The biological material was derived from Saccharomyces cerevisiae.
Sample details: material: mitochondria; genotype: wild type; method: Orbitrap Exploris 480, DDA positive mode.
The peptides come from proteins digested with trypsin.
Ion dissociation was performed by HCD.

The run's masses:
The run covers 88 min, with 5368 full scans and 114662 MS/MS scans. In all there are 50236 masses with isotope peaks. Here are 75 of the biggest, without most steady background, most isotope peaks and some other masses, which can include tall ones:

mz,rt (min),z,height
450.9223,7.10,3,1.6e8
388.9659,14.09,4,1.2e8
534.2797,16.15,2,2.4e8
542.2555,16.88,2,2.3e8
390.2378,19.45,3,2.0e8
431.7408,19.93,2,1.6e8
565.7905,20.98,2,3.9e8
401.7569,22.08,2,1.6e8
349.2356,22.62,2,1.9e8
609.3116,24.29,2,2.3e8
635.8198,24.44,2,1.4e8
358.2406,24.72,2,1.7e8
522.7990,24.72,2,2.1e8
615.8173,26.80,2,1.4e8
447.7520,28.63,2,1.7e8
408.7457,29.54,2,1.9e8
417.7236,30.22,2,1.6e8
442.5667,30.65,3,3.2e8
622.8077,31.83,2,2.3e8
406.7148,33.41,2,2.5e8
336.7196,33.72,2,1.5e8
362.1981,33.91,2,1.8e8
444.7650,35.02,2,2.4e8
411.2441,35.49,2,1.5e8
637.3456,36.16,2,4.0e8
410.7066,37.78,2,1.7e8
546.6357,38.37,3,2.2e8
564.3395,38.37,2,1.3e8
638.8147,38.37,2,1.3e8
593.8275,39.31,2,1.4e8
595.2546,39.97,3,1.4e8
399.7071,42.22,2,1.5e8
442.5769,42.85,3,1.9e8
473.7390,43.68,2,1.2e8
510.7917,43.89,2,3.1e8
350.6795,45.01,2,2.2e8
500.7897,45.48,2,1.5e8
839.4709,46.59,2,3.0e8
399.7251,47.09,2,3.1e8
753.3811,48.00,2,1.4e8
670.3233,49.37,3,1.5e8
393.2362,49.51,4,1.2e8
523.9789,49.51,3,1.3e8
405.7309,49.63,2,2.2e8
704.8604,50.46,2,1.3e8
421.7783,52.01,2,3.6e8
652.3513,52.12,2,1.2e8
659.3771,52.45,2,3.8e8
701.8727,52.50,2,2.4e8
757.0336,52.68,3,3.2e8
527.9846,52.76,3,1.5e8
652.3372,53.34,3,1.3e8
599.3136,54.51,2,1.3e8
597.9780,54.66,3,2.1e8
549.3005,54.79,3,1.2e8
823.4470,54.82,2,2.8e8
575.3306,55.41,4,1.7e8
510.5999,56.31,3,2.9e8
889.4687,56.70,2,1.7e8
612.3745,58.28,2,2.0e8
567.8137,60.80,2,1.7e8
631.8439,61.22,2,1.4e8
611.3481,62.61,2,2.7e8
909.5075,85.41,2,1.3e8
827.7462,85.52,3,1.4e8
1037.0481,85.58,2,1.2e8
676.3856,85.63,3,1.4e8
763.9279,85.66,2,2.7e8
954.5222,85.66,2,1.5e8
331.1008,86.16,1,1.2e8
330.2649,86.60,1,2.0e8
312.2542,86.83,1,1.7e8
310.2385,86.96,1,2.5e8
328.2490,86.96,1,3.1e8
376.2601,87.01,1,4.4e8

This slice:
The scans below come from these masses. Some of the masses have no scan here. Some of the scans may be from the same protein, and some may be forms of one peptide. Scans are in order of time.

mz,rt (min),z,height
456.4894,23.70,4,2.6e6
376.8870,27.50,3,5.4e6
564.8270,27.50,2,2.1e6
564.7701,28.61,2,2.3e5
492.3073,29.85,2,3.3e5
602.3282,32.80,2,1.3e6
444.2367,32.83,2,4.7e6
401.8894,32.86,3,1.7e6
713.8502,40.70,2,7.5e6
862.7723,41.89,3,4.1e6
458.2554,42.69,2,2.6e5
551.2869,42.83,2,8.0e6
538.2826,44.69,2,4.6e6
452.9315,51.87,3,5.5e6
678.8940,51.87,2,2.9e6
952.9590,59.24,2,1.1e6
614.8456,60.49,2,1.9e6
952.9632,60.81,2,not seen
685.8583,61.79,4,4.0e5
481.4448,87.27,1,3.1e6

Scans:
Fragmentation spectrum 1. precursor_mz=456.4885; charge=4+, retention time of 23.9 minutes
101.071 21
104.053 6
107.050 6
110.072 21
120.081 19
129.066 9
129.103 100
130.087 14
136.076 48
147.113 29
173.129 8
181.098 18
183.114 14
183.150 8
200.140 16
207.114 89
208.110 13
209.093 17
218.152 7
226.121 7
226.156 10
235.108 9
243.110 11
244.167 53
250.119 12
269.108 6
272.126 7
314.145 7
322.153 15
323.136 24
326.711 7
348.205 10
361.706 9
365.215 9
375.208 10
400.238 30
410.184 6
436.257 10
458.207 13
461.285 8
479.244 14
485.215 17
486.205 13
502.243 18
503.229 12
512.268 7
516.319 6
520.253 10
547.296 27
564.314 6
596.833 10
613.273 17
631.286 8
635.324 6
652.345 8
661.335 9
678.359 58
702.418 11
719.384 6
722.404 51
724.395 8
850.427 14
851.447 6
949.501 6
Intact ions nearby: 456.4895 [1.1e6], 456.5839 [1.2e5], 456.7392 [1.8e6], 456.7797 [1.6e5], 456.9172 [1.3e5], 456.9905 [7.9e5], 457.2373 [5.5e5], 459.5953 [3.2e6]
Marked peaks: 147.11 y1 +K, 244.17 y2 +P, 375.21 y3 +M, 512.27 y4 +H, 722.40 y6 +PL, 361.71 y6++, 547.30 y10++, 596.83 y11++ +V, 226.12 b2 +QP, 503.23 b4 +NY, 631.29 b5 +Q, 129.10 y1-H2O, 130.09 y1-NH3, 226.16 y2-H2O, 652.35 y12-NH3++, 208.11 b2-H2O, 209.09 b2-NH3, 322.15 b3-H2O, 323.14 b3-NH3, 485.22 b4-H2O, 486.21 b4-NH3, 613.27 b5-H2O, 101.07 a1, 200.14 internal-AK, 269.11 internal-HM, 272.13 internal-VGD, 348.21 internal-PLH, 479.24 internal-PLHM, 104.05 imm M, 110.07 imm H, 136.08 imm Y
Proposed peptide: QPNYQVGDAKPLHMPK (very high)

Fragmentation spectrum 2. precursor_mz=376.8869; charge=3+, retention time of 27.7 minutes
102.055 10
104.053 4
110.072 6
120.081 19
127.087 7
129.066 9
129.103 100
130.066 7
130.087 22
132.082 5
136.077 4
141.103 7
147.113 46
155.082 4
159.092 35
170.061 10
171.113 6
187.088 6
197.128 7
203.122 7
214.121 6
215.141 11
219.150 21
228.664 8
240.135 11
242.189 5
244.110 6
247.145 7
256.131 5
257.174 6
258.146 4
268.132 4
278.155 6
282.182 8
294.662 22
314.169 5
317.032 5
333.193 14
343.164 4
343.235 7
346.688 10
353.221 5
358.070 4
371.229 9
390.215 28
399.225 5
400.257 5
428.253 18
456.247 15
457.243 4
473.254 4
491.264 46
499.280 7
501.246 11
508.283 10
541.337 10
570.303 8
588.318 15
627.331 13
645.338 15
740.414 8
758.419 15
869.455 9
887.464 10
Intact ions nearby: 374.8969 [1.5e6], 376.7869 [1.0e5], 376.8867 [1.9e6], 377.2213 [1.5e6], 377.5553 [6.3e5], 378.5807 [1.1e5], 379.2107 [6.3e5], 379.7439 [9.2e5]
Marked peaks: 147.11 y1 +K, 333.19 y2 +W, 390.22 y3 +G, 491.26 y4 +T, 588.32 y5 +P, 294.66 y5++, 645.34 y6 +G, 758.42 y7 +L, 887.46 y8 +E, 508.28 y9++ +K, 242.19 b2 +IK, 371.23 b3 +E, 541.34 b5 +LG, 129.10 y1-H2O, 130.09 y1-NH3, 473.25 y4-H2O, 570.30 y5-H2O, 627.33 y6-H2O, 314.17 y6-H2O++, 740.41 y7-H2O, 869.46 y8-H2O, 499.28 y9-H2O++, 353.22 b3-H2O, 343.24 a3, 127.09 internal-GP-CO, 155.08 internal-GP, 171.11 internal-LG, 240.14 internal-KE-H2O, 244.11 internal-GW, 256.13 internal-GPT, 258.15 internal-KE, 428.25 internal-KELG, 102.06 imm E, 159.09 imm W
Proposed peptide: IKELGPTGWK (very high)

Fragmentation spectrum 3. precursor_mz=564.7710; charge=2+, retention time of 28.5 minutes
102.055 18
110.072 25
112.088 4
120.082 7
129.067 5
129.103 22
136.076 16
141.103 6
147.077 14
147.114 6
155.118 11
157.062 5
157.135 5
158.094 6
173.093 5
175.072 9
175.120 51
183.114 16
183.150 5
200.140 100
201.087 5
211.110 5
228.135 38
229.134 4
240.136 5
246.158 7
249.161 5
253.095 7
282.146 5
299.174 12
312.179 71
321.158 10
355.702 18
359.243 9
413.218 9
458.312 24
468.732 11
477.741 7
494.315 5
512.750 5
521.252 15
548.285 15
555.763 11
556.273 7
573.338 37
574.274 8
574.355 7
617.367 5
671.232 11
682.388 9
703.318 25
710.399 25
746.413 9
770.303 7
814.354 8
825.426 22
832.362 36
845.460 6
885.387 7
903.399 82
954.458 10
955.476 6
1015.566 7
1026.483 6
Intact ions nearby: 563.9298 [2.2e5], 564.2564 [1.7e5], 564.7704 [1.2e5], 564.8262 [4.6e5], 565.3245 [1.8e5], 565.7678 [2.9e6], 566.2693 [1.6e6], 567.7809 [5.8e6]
Marked peaks: 175.12 y1 +R, 246.16 y2 +A, 359.24 y3 +I, 458.31 y4 +V, 573.34 y5 +D, 710.40 y6 +H, 355.70 y6++, 825.43 y7 +D, 413.22 y7++, 954.46 y8 +E, 477.74 y8++, 521.25 y9++ +S, 175.07 b2 +SS, 671.23 b6, 770.30 b7 +V, 158.09 y1-NH3, 229.13 y2-NH3, 468.73 y8-H2O++, 157.06 b2-H2O, 147.08 a2, 555.76 prec-H2O++, 102.06 imm E, 110.07 imm H, 112.09 imm R-NH3
Proposed peptide: SSEDHDVIAR (very high)

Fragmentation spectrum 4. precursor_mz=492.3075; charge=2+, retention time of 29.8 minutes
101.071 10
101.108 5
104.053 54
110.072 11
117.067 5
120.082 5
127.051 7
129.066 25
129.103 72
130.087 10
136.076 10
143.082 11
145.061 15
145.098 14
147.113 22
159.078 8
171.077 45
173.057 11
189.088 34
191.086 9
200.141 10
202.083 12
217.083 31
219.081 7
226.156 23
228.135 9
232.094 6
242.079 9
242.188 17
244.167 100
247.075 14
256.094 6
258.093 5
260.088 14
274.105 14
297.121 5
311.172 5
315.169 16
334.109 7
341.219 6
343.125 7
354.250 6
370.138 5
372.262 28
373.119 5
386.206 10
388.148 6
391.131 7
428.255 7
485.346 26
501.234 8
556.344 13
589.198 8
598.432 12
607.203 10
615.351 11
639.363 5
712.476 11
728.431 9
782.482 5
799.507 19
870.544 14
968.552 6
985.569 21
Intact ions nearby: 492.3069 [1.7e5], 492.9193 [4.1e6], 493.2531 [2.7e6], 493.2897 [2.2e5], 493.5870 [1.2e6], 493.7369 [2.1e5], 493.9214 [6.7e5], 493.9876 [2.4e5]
Marked peaks: 147.11 y1 +K, 556.34 y5, 428.26 y7++ +WL, 639.36 b5, 129.10 y1-H2O, 130.09 y1-NH3, 101.11 a1
Proposed peptide: KWLPNVVK (high)
Likely interfering peptide: TDGSMDASNILKPK (3+, m/z 492.92): 217.08 b2, 244.17 y2, 274.11 b3, 372.26 y3, 485.35 y4, 598.43 y5, 607.20 b6, 712.48 y6, 799.51 y7, 870.54 y8, 985.57 y9

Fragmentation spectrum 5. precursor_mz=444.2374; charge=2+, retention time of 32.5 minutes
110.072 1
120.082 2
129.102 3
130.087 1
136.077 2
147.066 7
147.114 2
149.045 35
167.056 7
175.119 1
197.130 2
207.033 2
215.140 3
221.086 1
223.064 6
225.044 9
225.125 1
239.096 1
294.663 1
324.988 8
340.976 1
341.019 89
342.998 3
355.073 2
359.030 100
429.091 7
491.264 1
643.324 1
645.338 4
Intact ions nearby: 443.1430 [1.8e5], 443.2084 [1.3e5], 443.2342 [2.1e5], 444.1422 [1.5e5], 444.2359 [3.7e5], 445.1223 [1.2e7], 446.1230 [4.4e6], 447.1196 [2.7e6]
Against scan 2, this peptide measures about 241.18 Da lighter. Recurring here: that scan's y1, y4, y5++ and y6.
Marked peaks: 147.11 y1 +K, 491.26 y4 +TGW, 294.66 y5++ +P, 645.34 y6 +G, 129.10 y1-H2O, 130.09 y1-NH3, 225.13 b2-H2O, 215.14 a2
Proposed peptide: ELGPTGWK (high)

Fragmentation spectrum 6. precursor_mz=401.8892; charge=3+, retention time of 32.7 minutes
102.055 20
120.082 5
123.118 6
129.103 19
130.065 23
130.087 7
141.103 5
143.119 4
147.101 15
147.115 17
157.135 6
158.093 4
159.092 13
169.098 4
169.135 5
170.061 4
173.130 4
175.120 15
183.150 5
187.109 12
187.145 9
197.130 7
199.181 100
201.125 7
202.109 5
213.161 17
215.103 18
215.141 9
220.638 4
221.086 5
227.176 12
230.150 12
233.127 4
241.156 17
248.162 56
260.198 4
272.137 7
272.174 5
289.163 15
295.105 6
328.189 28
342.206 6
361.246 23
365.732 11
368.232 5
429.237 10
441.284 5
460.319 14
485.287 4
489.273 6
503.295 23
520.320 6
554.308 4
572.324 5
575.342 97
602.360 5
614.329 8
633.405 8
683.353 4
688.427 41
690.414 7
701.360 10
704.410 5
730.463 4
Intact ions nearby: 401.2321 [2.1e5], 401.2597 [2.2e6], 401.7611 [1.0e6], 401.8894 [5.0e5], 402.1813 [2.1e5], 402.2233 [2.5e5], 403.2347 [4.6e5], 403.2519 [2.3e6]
Marked peaks: 175.12 y1 +R, 289.16 y2 +N, 503.30 y4 +TL, 485.29 b4, 572.32 b5 +S, 701.36 b6 +E, 158.09 y1-NH3, 272.14 y2-NH3, 614.33 y5-H2O, 169.10 b2-NH3, 141.10 b3-H2O++, 554.31 b5-H2O, 683.35 b6-H2O, 102.06 imm E, 159.09 imm W
Proposed peptide: KGLWSETLNR (high)

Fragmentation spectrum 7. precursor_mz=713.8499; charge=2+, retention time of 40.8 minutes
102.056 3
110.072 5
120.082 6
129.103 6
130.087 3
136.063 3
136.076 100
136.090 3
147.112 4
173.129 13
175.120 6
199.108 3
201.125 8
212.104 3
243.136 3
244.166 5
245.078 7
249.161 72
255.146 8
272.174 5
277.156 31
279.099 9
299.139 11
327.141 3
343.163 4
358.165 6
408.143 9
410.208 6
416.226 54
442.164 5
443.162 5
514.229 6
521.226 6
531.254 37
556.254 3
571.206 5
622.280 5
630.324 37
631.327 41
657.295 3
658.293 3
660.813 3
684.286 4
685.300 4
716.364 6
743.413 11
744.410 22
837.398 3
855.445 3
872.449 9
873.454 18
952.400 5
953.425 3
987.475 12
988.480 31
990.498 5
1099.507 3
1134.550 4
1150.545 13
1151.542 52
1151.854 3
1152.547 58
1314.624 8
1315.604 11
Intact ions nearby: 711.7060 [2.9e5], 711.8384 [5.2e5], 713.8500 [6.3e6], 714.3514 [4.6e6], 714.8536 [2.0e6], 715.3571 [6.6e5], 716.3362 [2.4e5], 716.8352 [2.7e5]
Marked peaks: 175.12 y1 +R, 272.17 y2 +P, 416.23 y4 +GS, 531.25 y5 +N[Deamidated], 630.32 y6 +V, 743.41 y7 +I, 872.45 y8 +E, 987.48 y9 +D, 1150.55 y10 +Y, 277.16 b2 +IY, 684.29 b5 +YDE, 255.15 y2-NH3, 514.23 y5-NH3, 249.16 a2, 243.14 internal-EI, 245.08 internal-DE, 279.10 internal-YD, 358.17 internal-DEI, 408.14 internal-YDE, 442.16 internal-YYD, 521.23 internal-YDEI, 571.21 internal-YYDE, 102.06 imm E, 136.08 imm Y
Proposed peptide: IYYDEIVN[Deamidated]GSPR (very high)

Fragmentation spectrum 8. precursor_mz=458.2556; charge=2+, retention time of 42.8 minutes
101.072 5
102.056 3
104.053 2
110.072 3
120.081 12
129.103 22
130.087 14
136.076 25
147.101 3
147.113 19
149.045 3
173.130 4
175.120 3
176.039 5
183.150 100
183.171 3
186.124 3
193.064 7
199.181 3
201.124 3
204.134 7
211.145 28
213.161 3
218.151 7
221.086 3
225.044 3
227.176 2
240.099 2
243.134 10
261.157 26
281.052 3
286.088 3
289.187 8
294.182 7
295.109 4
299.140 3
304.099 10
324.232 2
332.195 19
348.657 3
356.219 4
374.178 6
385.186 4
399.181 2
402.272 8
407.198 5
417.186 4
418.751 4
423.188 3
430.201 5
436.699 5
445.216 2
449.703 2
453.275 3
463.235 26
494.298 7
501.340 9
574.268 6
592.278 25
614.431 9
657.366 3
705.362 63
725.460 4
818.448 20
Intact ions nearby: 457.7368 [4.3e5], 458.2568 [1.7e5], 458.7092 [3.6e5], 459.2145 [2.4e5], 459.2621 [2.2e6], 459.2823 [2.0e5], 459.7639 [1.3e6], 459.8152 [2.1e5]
Marked peaks: 147.11 y1 +K, 204.13 y2 +G, 261.16 y3 +G, 332.20 y4 +A, 463.24 y5 +M, 592.28 y6 +E, 705.36 y7 +I, 818.45 y8 +I, 211.15 b2 +PI, 324.23 b3 +I, 453.28 b4 +E, 129.10 y1-H2O, 130.09 y1-NH3, 186.12 y2-H2O, 574.27 y6-H2O, 183.15 a2, 199.18 internal-II-CO, 227.18 internal-II, 243.13 internal-IE, 356.22 internal-IIE, 374.18 internal-IEM, 445.22 internal-IEMA, 102.06 imm E, 104.05 imm M
Proposed peptide: PIIEMAGGK (very high)

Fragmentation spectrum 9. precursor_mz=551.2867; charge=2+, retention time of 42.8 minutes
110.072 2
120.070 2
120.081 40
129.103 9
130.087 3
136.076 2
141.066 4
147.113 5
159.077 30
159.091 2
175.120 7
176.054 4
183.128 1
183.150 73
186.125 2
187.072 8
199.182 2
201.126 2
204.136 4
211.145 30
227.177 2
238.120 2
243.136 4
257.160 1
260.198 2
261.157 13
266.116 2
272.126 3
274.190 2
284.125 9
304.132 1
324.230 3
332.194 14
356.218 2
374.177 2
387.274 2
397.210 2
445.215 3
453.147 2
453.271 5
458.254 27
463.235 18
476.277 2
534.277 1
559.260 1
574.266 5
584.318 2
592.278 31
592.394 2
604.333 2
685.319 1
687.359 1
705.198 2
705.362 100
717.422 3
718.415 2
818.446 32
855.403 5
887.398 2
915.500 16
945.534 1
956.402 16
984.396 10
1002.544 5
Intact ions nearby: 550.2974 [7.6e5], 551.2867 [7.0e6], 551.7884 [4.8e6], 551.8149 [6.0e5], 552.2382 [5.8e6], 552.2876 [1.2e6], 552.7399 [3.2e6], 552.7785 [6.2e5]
Against scan 8, this peptide measures about 186.06 Da heavier. Shared peaks include that scan's y1, y2, y3, y4, y5, y6, y7 and y8. Shifted by that mass: that scan's b2 to 397.21 (b4 here).
Marked peaks: 147.11 y1 +K, 204.14 y2 +G, 261.16 y3 +G, 332.19 y4 +A, 463.24 y5 +M, 592.28 y6 +E, 705.36 y7 +I, 818.45 y8 +I, 915.50 y9 +P, 458.25 y9++, 187.07 b2 +DA, 284.13 b3 +P, 397.21 b4 +I, 129.10 y1-H2O, 130.09 y1-NH3, 186.13 y2-H2O, 574.27 y6-H2O, 266.12 b3-H2O, 159.08 a2, 183.15 internal-PI-CO, 199.18 internal-II-CO, 211.15 internal-PI, 227.18 internal-II, 243.14 internal-IE, 324.23 internal-PII, 356.22 internal-IIE, 374.18 internal-IEM, 445.22 internal-IEMA, 453.27 internal-PIIE
Proposed peptide: DAPIIEMAGGK (very high)

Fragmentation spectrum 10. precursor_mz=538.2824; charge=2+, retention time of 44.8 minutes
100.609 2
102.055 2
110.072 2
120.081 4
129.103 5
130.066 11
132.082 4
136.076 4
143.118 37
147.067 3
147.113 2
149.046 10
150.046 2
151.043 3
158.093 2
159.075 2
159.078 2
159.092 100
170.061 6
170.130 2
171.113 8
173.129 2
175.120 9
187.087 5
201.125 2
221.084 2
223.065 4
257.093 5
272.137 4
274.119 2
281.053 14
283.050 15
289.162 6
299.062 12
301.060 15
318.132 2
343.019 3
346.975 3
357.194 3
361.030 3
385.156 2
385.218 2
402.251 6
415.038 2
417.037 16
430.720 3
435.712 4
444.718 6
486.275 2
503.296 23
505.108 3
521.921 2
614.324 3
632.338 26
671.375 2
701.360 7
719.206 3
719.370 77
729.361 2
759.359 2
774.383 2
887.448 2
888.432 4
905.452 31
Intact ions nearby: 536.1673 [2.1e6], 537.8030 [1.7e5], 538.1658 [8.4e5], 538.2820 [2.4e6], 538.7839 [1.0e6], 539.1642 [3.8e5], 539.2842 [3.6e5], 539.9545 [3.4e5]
Against scan 6, this peptide measures about 128.10 Da lighter. The peaks in common include that scan's y1, y2 and y4. Moved by the same mass: scan 6's b4 to 357.19 (b3 here).
Marked peaks: 175.12 y1 +R, 289.16 y2 +N, 402.25 y3 +L, 503.30 y4 +T, 632.34 y5 +E, 719.37 y6 +S, 905.45 y7 +W, 171.11 b2 +GL, 357.19 b3 +W, 158.09 y1-NH3, 272.14 y2-NH3, 385.22 y3-NH3, 614.32 y5-H2O, 701.36 y6-H2O, 887.45 y7-H2O, 888.43 y7-NH3, 444.72 y7-NH3++, 143.12 a2, 274.12 internal-WS, 318.13 internal-SET, 102.06 imm E, 159.09 imm W
Proposed peptide: GLWSETLNR (very high)

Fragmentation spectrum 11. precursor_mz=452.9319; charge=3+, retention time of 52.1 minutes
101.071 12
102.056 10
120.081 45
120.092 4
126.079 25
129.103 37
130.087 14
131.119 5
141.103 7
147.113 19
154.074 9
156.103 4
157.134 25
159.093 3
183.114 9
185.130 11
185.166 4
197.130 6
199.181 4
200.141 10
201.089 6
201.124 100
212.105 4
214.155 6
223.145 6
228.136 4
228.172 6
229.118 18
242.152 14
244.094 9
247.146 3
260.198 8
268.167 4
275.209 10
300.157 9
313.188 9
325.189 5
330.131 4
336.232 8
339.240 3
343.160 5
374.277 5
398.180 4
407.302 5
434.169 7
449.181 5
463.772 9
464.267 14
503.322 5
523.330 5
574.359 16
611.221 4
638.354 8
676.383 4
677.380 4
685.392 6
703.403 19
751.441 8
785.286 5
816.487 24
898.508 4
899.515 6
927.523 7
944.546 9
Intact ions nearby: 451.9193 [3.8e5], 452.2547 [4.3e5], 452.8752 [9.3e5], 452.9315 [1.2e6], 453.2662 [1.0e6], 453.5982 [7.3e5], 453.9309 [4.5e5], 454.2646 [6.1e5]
Marked peaks: 147.11 y1 +K, 275.21 y2 +K, 374.28 y3 +V, 503.32 y4 +E, 574.36 y5 +A, 703.40 y6 +E, 816.49 y7 +I, 944.55 y8 +Q, 229.12 b2 +DL, 300.16 b3 +A, 129.10 y1-H2O, 130.09 y1-NH3, 685.39 y6-H2O, 927.52 y8-NH3, 463.77 y8-H2O++, 464.27 y8-NH3++, 201.12 a2, 157.13 internal-LA-CO, 185.13 internal-LA, 201.09 internal-EA, 214.16 internal-LQ-CO, 228.17 internal-VK, 242.15 internal-LQ, 313.19 internal-ALQ, 330.13 internal-EAE, 101.07 imm Q, 102.06 imm E
Proposed peptide: DLALQIEAEVKK (very high)

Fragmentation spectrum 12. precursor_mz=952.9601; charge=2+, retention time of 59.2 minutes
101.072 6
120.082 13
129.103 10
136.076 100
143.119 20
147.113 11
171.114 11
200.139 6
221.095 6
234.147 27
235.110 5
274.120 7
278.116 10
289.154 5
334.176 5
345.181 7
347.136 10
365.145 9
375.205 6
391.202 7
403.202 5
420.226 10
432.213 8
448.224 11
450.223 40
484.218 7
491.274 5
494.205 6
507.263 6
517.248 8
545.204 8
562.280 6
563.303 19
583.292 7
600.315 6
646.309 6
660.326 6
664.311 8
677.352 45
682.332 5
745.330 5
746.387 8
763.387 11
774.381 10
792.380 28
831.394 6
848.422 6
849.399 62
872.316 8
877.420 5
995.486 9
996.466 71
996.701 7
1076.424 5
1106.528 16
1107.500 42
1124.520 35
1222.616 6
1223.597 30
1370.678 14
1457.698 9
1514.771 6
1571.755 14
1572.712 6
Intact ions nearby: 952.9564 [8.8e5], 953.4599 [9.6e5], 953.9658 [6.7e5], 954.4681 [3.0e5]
Marked peaks: 147.11 y1 +K, 234.15 y2 +S, 450.22 y4 +SE, 563.30 y5 +I, 677.35 y6 +N, 792.38 y7 +N[Deamidated], 849.40 y8 +G, 996.47 y9 +F, 1124.52 y10 +Q, 1223.60 y11 +V, 1370.68 y12 +F, 1457.70 y13 +S, 1571.76 y15 +GG, 171.11 b2 +GL, 334.18 b3 +Y, 391.20 b4 +G, 448.22 b5 +G, 682.33 b7 +SF, 129.10 y1-H2O, 345.18 y3-H2O, 432.21 y4-H2O, 660.33 y6-NH3, 774.38 y7-H2O, 831.39 y8-H2O, 1106.53 y10-H2O, 1107.50 y10-NH3, 517.25 b6-H2O, 664.31 b7-H2O, 763.39 b8-H2O, 143.12 a2, 420.23 a5, 221.10 internal-YG, 235.11 internal-SF, 278.12 internal-YGG, 365.15 internal-YGGS, 375.21 internal-FVQ, 101.07 imm Q, 120.08 imm F, 136.08 imm Y
Proposed peptide: GLYGGSFVQFGN[Deamidated]NISESK (very high)

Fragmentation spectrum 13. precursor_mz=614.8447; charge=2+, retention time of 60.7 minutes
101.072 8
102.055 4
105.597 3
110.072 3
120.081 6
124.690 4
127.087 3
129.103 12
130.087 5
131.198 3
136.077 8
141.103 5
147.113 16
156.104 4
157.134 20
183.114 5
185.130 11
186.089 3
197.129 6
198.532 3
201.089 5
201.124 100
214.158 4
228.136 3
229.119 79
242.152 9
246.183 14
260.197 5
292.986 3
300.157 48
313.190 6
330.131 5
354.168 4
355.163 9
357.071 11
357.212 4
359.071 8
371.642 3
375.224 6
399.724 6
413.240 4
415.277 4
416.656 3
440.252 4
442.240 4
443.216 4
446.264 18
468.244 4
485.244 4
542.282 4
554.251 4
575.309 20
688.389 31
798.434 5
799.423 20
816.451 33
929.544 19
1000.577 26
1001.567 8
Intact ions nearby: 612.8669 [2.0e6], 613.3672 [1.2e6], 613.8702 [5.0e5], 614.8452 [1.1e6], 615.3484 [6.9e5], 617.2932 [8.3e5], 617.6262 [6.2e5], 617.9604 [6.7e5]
Compared with scan 11, the neutral mass is about 128.10 Da lighter. The peaks in common include that scan's b2, b3 and y1. Moved by the same mass: that scan's y3 to 246.18 (y2 here), y4 to 375.22 (y3 here), y5 to 446.26 (y4 here), y6 to 575.31 (y5 here), y7 to 688.39 (y6 here).
Marked peaks: 147.11 y1 +K, 246.18 y2 +V, 375.22 y3 +E, 446.26 y4 +A, 575.31 y5 +E, 688.39 y6 +I, 816.45 y7 +Q, 929.54 y8 +L, 1000.58 y9 +A, 229.12 b2 +DL, 300.16 b3 +A, 413.24 b4 +L, 129.10 y1-H2O, 130.09 y1-NH3, 357.21 y3-H2O, 798.43 y7-H2O, 799.42 y7-NH3, 399.72 y7-H2O++, 201.12 a2, 157.13 internal-LA-CO, 185.13 internal-LA, 201.09 internal-EA, 214.16 internal-LQ-CO, 242.15 internal-LQ, 313.19 internal-ALQ, 330.13 internal-EAE, 443.22 internal-IEAE, 101.07 imm Q, 102.06 imm E
Proposed peptide: DLALQIEAEVK (very high)

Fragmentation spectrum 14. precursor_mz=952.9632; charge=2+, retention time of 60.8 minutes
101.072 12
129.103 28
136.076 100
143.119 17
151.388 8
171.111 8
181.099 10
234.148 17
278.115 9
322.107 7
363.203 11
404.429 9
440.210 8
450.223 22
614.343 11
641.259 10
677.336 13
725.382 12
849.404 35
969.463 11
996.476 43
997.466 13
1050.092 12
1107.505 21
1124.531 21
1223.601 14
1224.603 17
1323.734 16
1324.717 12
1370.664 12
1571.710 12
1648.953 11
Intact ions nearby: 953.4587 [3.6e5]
The same precursor as scan 12, but 2 min later. Shared peaks include that scan's y2, y4, y6, y8, y9, y10, y11 and y12.
Marked peaks: 234.15 y2 +SK, 450.22 y4 +SE, 677.34 y6 +NI, 849.40 y8 +GN[Deamidated], 996.48 y9 +F, 1124.53 y10 +Q, 1223.60 y11 +V, 1370.66 y12 +F, 1571.71 y15 +GGS, 171.11 b2 +GL, 129.10 y1-H2O, 1107.51 y10-NH3, 143.12 a2, 278.12 internal-YGG, 101.07 imm Q, 136.08 imm Y, 1224.60 y11 13C
Proposed peptide: GLYGGSFVQFGN[Deamidated]NISESK (low); GLYGGSFVQFGNN[Deamidated]ISESK (low)
Positional isomers that this scan does not fully resolve.

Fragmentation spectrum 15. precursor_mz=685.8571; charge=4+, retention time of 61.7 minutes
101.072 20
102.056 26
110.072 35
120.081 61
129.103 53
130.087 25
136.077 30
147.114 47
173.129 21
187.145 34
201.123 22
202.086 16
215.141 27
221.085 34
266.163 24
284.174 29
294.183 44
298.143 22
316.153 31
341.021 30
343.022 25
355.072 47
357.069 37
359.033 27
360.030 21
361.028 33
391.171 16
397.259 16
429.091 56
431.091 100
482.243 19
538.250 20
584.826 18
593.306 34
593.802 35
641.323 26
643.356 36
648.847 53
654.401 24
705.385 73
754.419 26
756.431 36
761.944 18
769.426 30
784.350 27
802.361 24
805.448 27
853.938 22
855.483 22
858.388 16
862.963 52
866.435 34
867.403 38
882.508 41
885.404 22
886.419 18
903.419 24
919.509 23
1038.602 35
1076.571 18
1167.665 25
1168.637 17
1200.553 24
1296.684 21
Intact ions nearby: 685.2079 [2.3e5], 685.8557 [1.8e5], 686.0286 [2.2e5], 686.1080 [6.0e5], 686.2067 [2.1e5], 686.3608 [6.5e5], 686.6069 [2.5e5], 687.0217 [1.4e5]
Marked peaks: 147.11 y1 +K, 284.17 y2 +H, 397.26 y3 +I, 654.40 y5 +KE, 769.43 y6 +D, 882.51 y7 +L, 1038.60 y9 +GV, 1296.68 y11 +EE, 648.85 y11++, 705.39 y12++ +L, 761.94 y13++ +L, 805.45 y14++ +S, 862.96 y15++ +D, 919.51 y16++ +L, 802.36 b7, 903.42 b8 +T, 129.10 y1-H2O, 130.09 y1-NH3, 266.16 y2-H2O, 784.35 b7-H2O, 885.40 b8-H2O, 1200.55 b11-H2O, 102.06 a1, 298.14 internal-LDS-H2O, 316.15 internal-LDS, 110.07 imm H
Proposed peptide: EDNSKEVTLDSLLEEGVLDKEIHK (very high)

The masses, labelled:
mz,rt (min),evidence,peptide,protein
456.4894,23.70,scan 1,QPNYQVGDAKPLHMPK,MRPL24
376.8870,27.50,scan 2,IKELGPTGWK,MRPL24
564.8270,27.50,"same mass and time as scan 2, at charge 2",IKELGPTGWK,MRPL24
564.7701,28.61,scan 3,SSEDHDVIAR,MSS116
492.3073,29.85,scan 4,KWLPNVVK,MRPL24
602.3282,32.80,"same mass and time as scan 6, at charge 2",KGLWSETLNR,MRPL24
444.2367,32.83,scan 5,ELGPTGWK,MRPL24
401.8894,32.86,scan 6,KGLWSETLNR,MRPL24
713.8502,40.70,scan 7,IYYDEIVN[Deamidated]GSPR,MRPL24
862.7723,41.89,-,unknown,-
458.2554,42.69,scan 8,PIIEMAGGK,MRPL24
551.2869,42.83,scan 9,DAPIIEMAGGK,MRPL24
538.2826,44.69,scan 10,GLWSETLNR,MRPL24
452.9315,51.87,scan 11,DLALQIEAEVKK,MSS116
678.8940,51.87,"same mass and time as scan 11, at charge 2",DLALQIEAEVKK,MSS116
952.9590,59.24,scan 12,GLYGGSFVQFGN[Deamidated]NISESK,MRPL24
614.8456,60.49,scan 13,DLALQIEAEVK,MSS116
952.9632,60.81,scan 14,GLYGGSFVQFGN[Deamidated]NISESK (site uncertain),MRPL24
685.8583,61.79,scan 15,EDNSKEVTLDSLLEEGVLDKEIHK,MSS116
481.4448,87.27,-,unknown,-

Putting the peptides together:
- Scans 1, 2, 4, 5, 6, 7, 8, 9, 10, 12 and 14: 10 peptides of Large ribosomal subunit protein bL28m (MRPL24, P36525). These scans cover residues 35-50, 72-89, 95-112, 144-153, 172-182 and 186-197 of its 258 residues.
- Scans 3, 11, 13 and 15: 4 peptides of ATP-dependent RNA helicase MSS116, mitochondrial (MSS116, P15424). These scans cover residues 96-119, 142-151 and 191-202 of its 664 residues.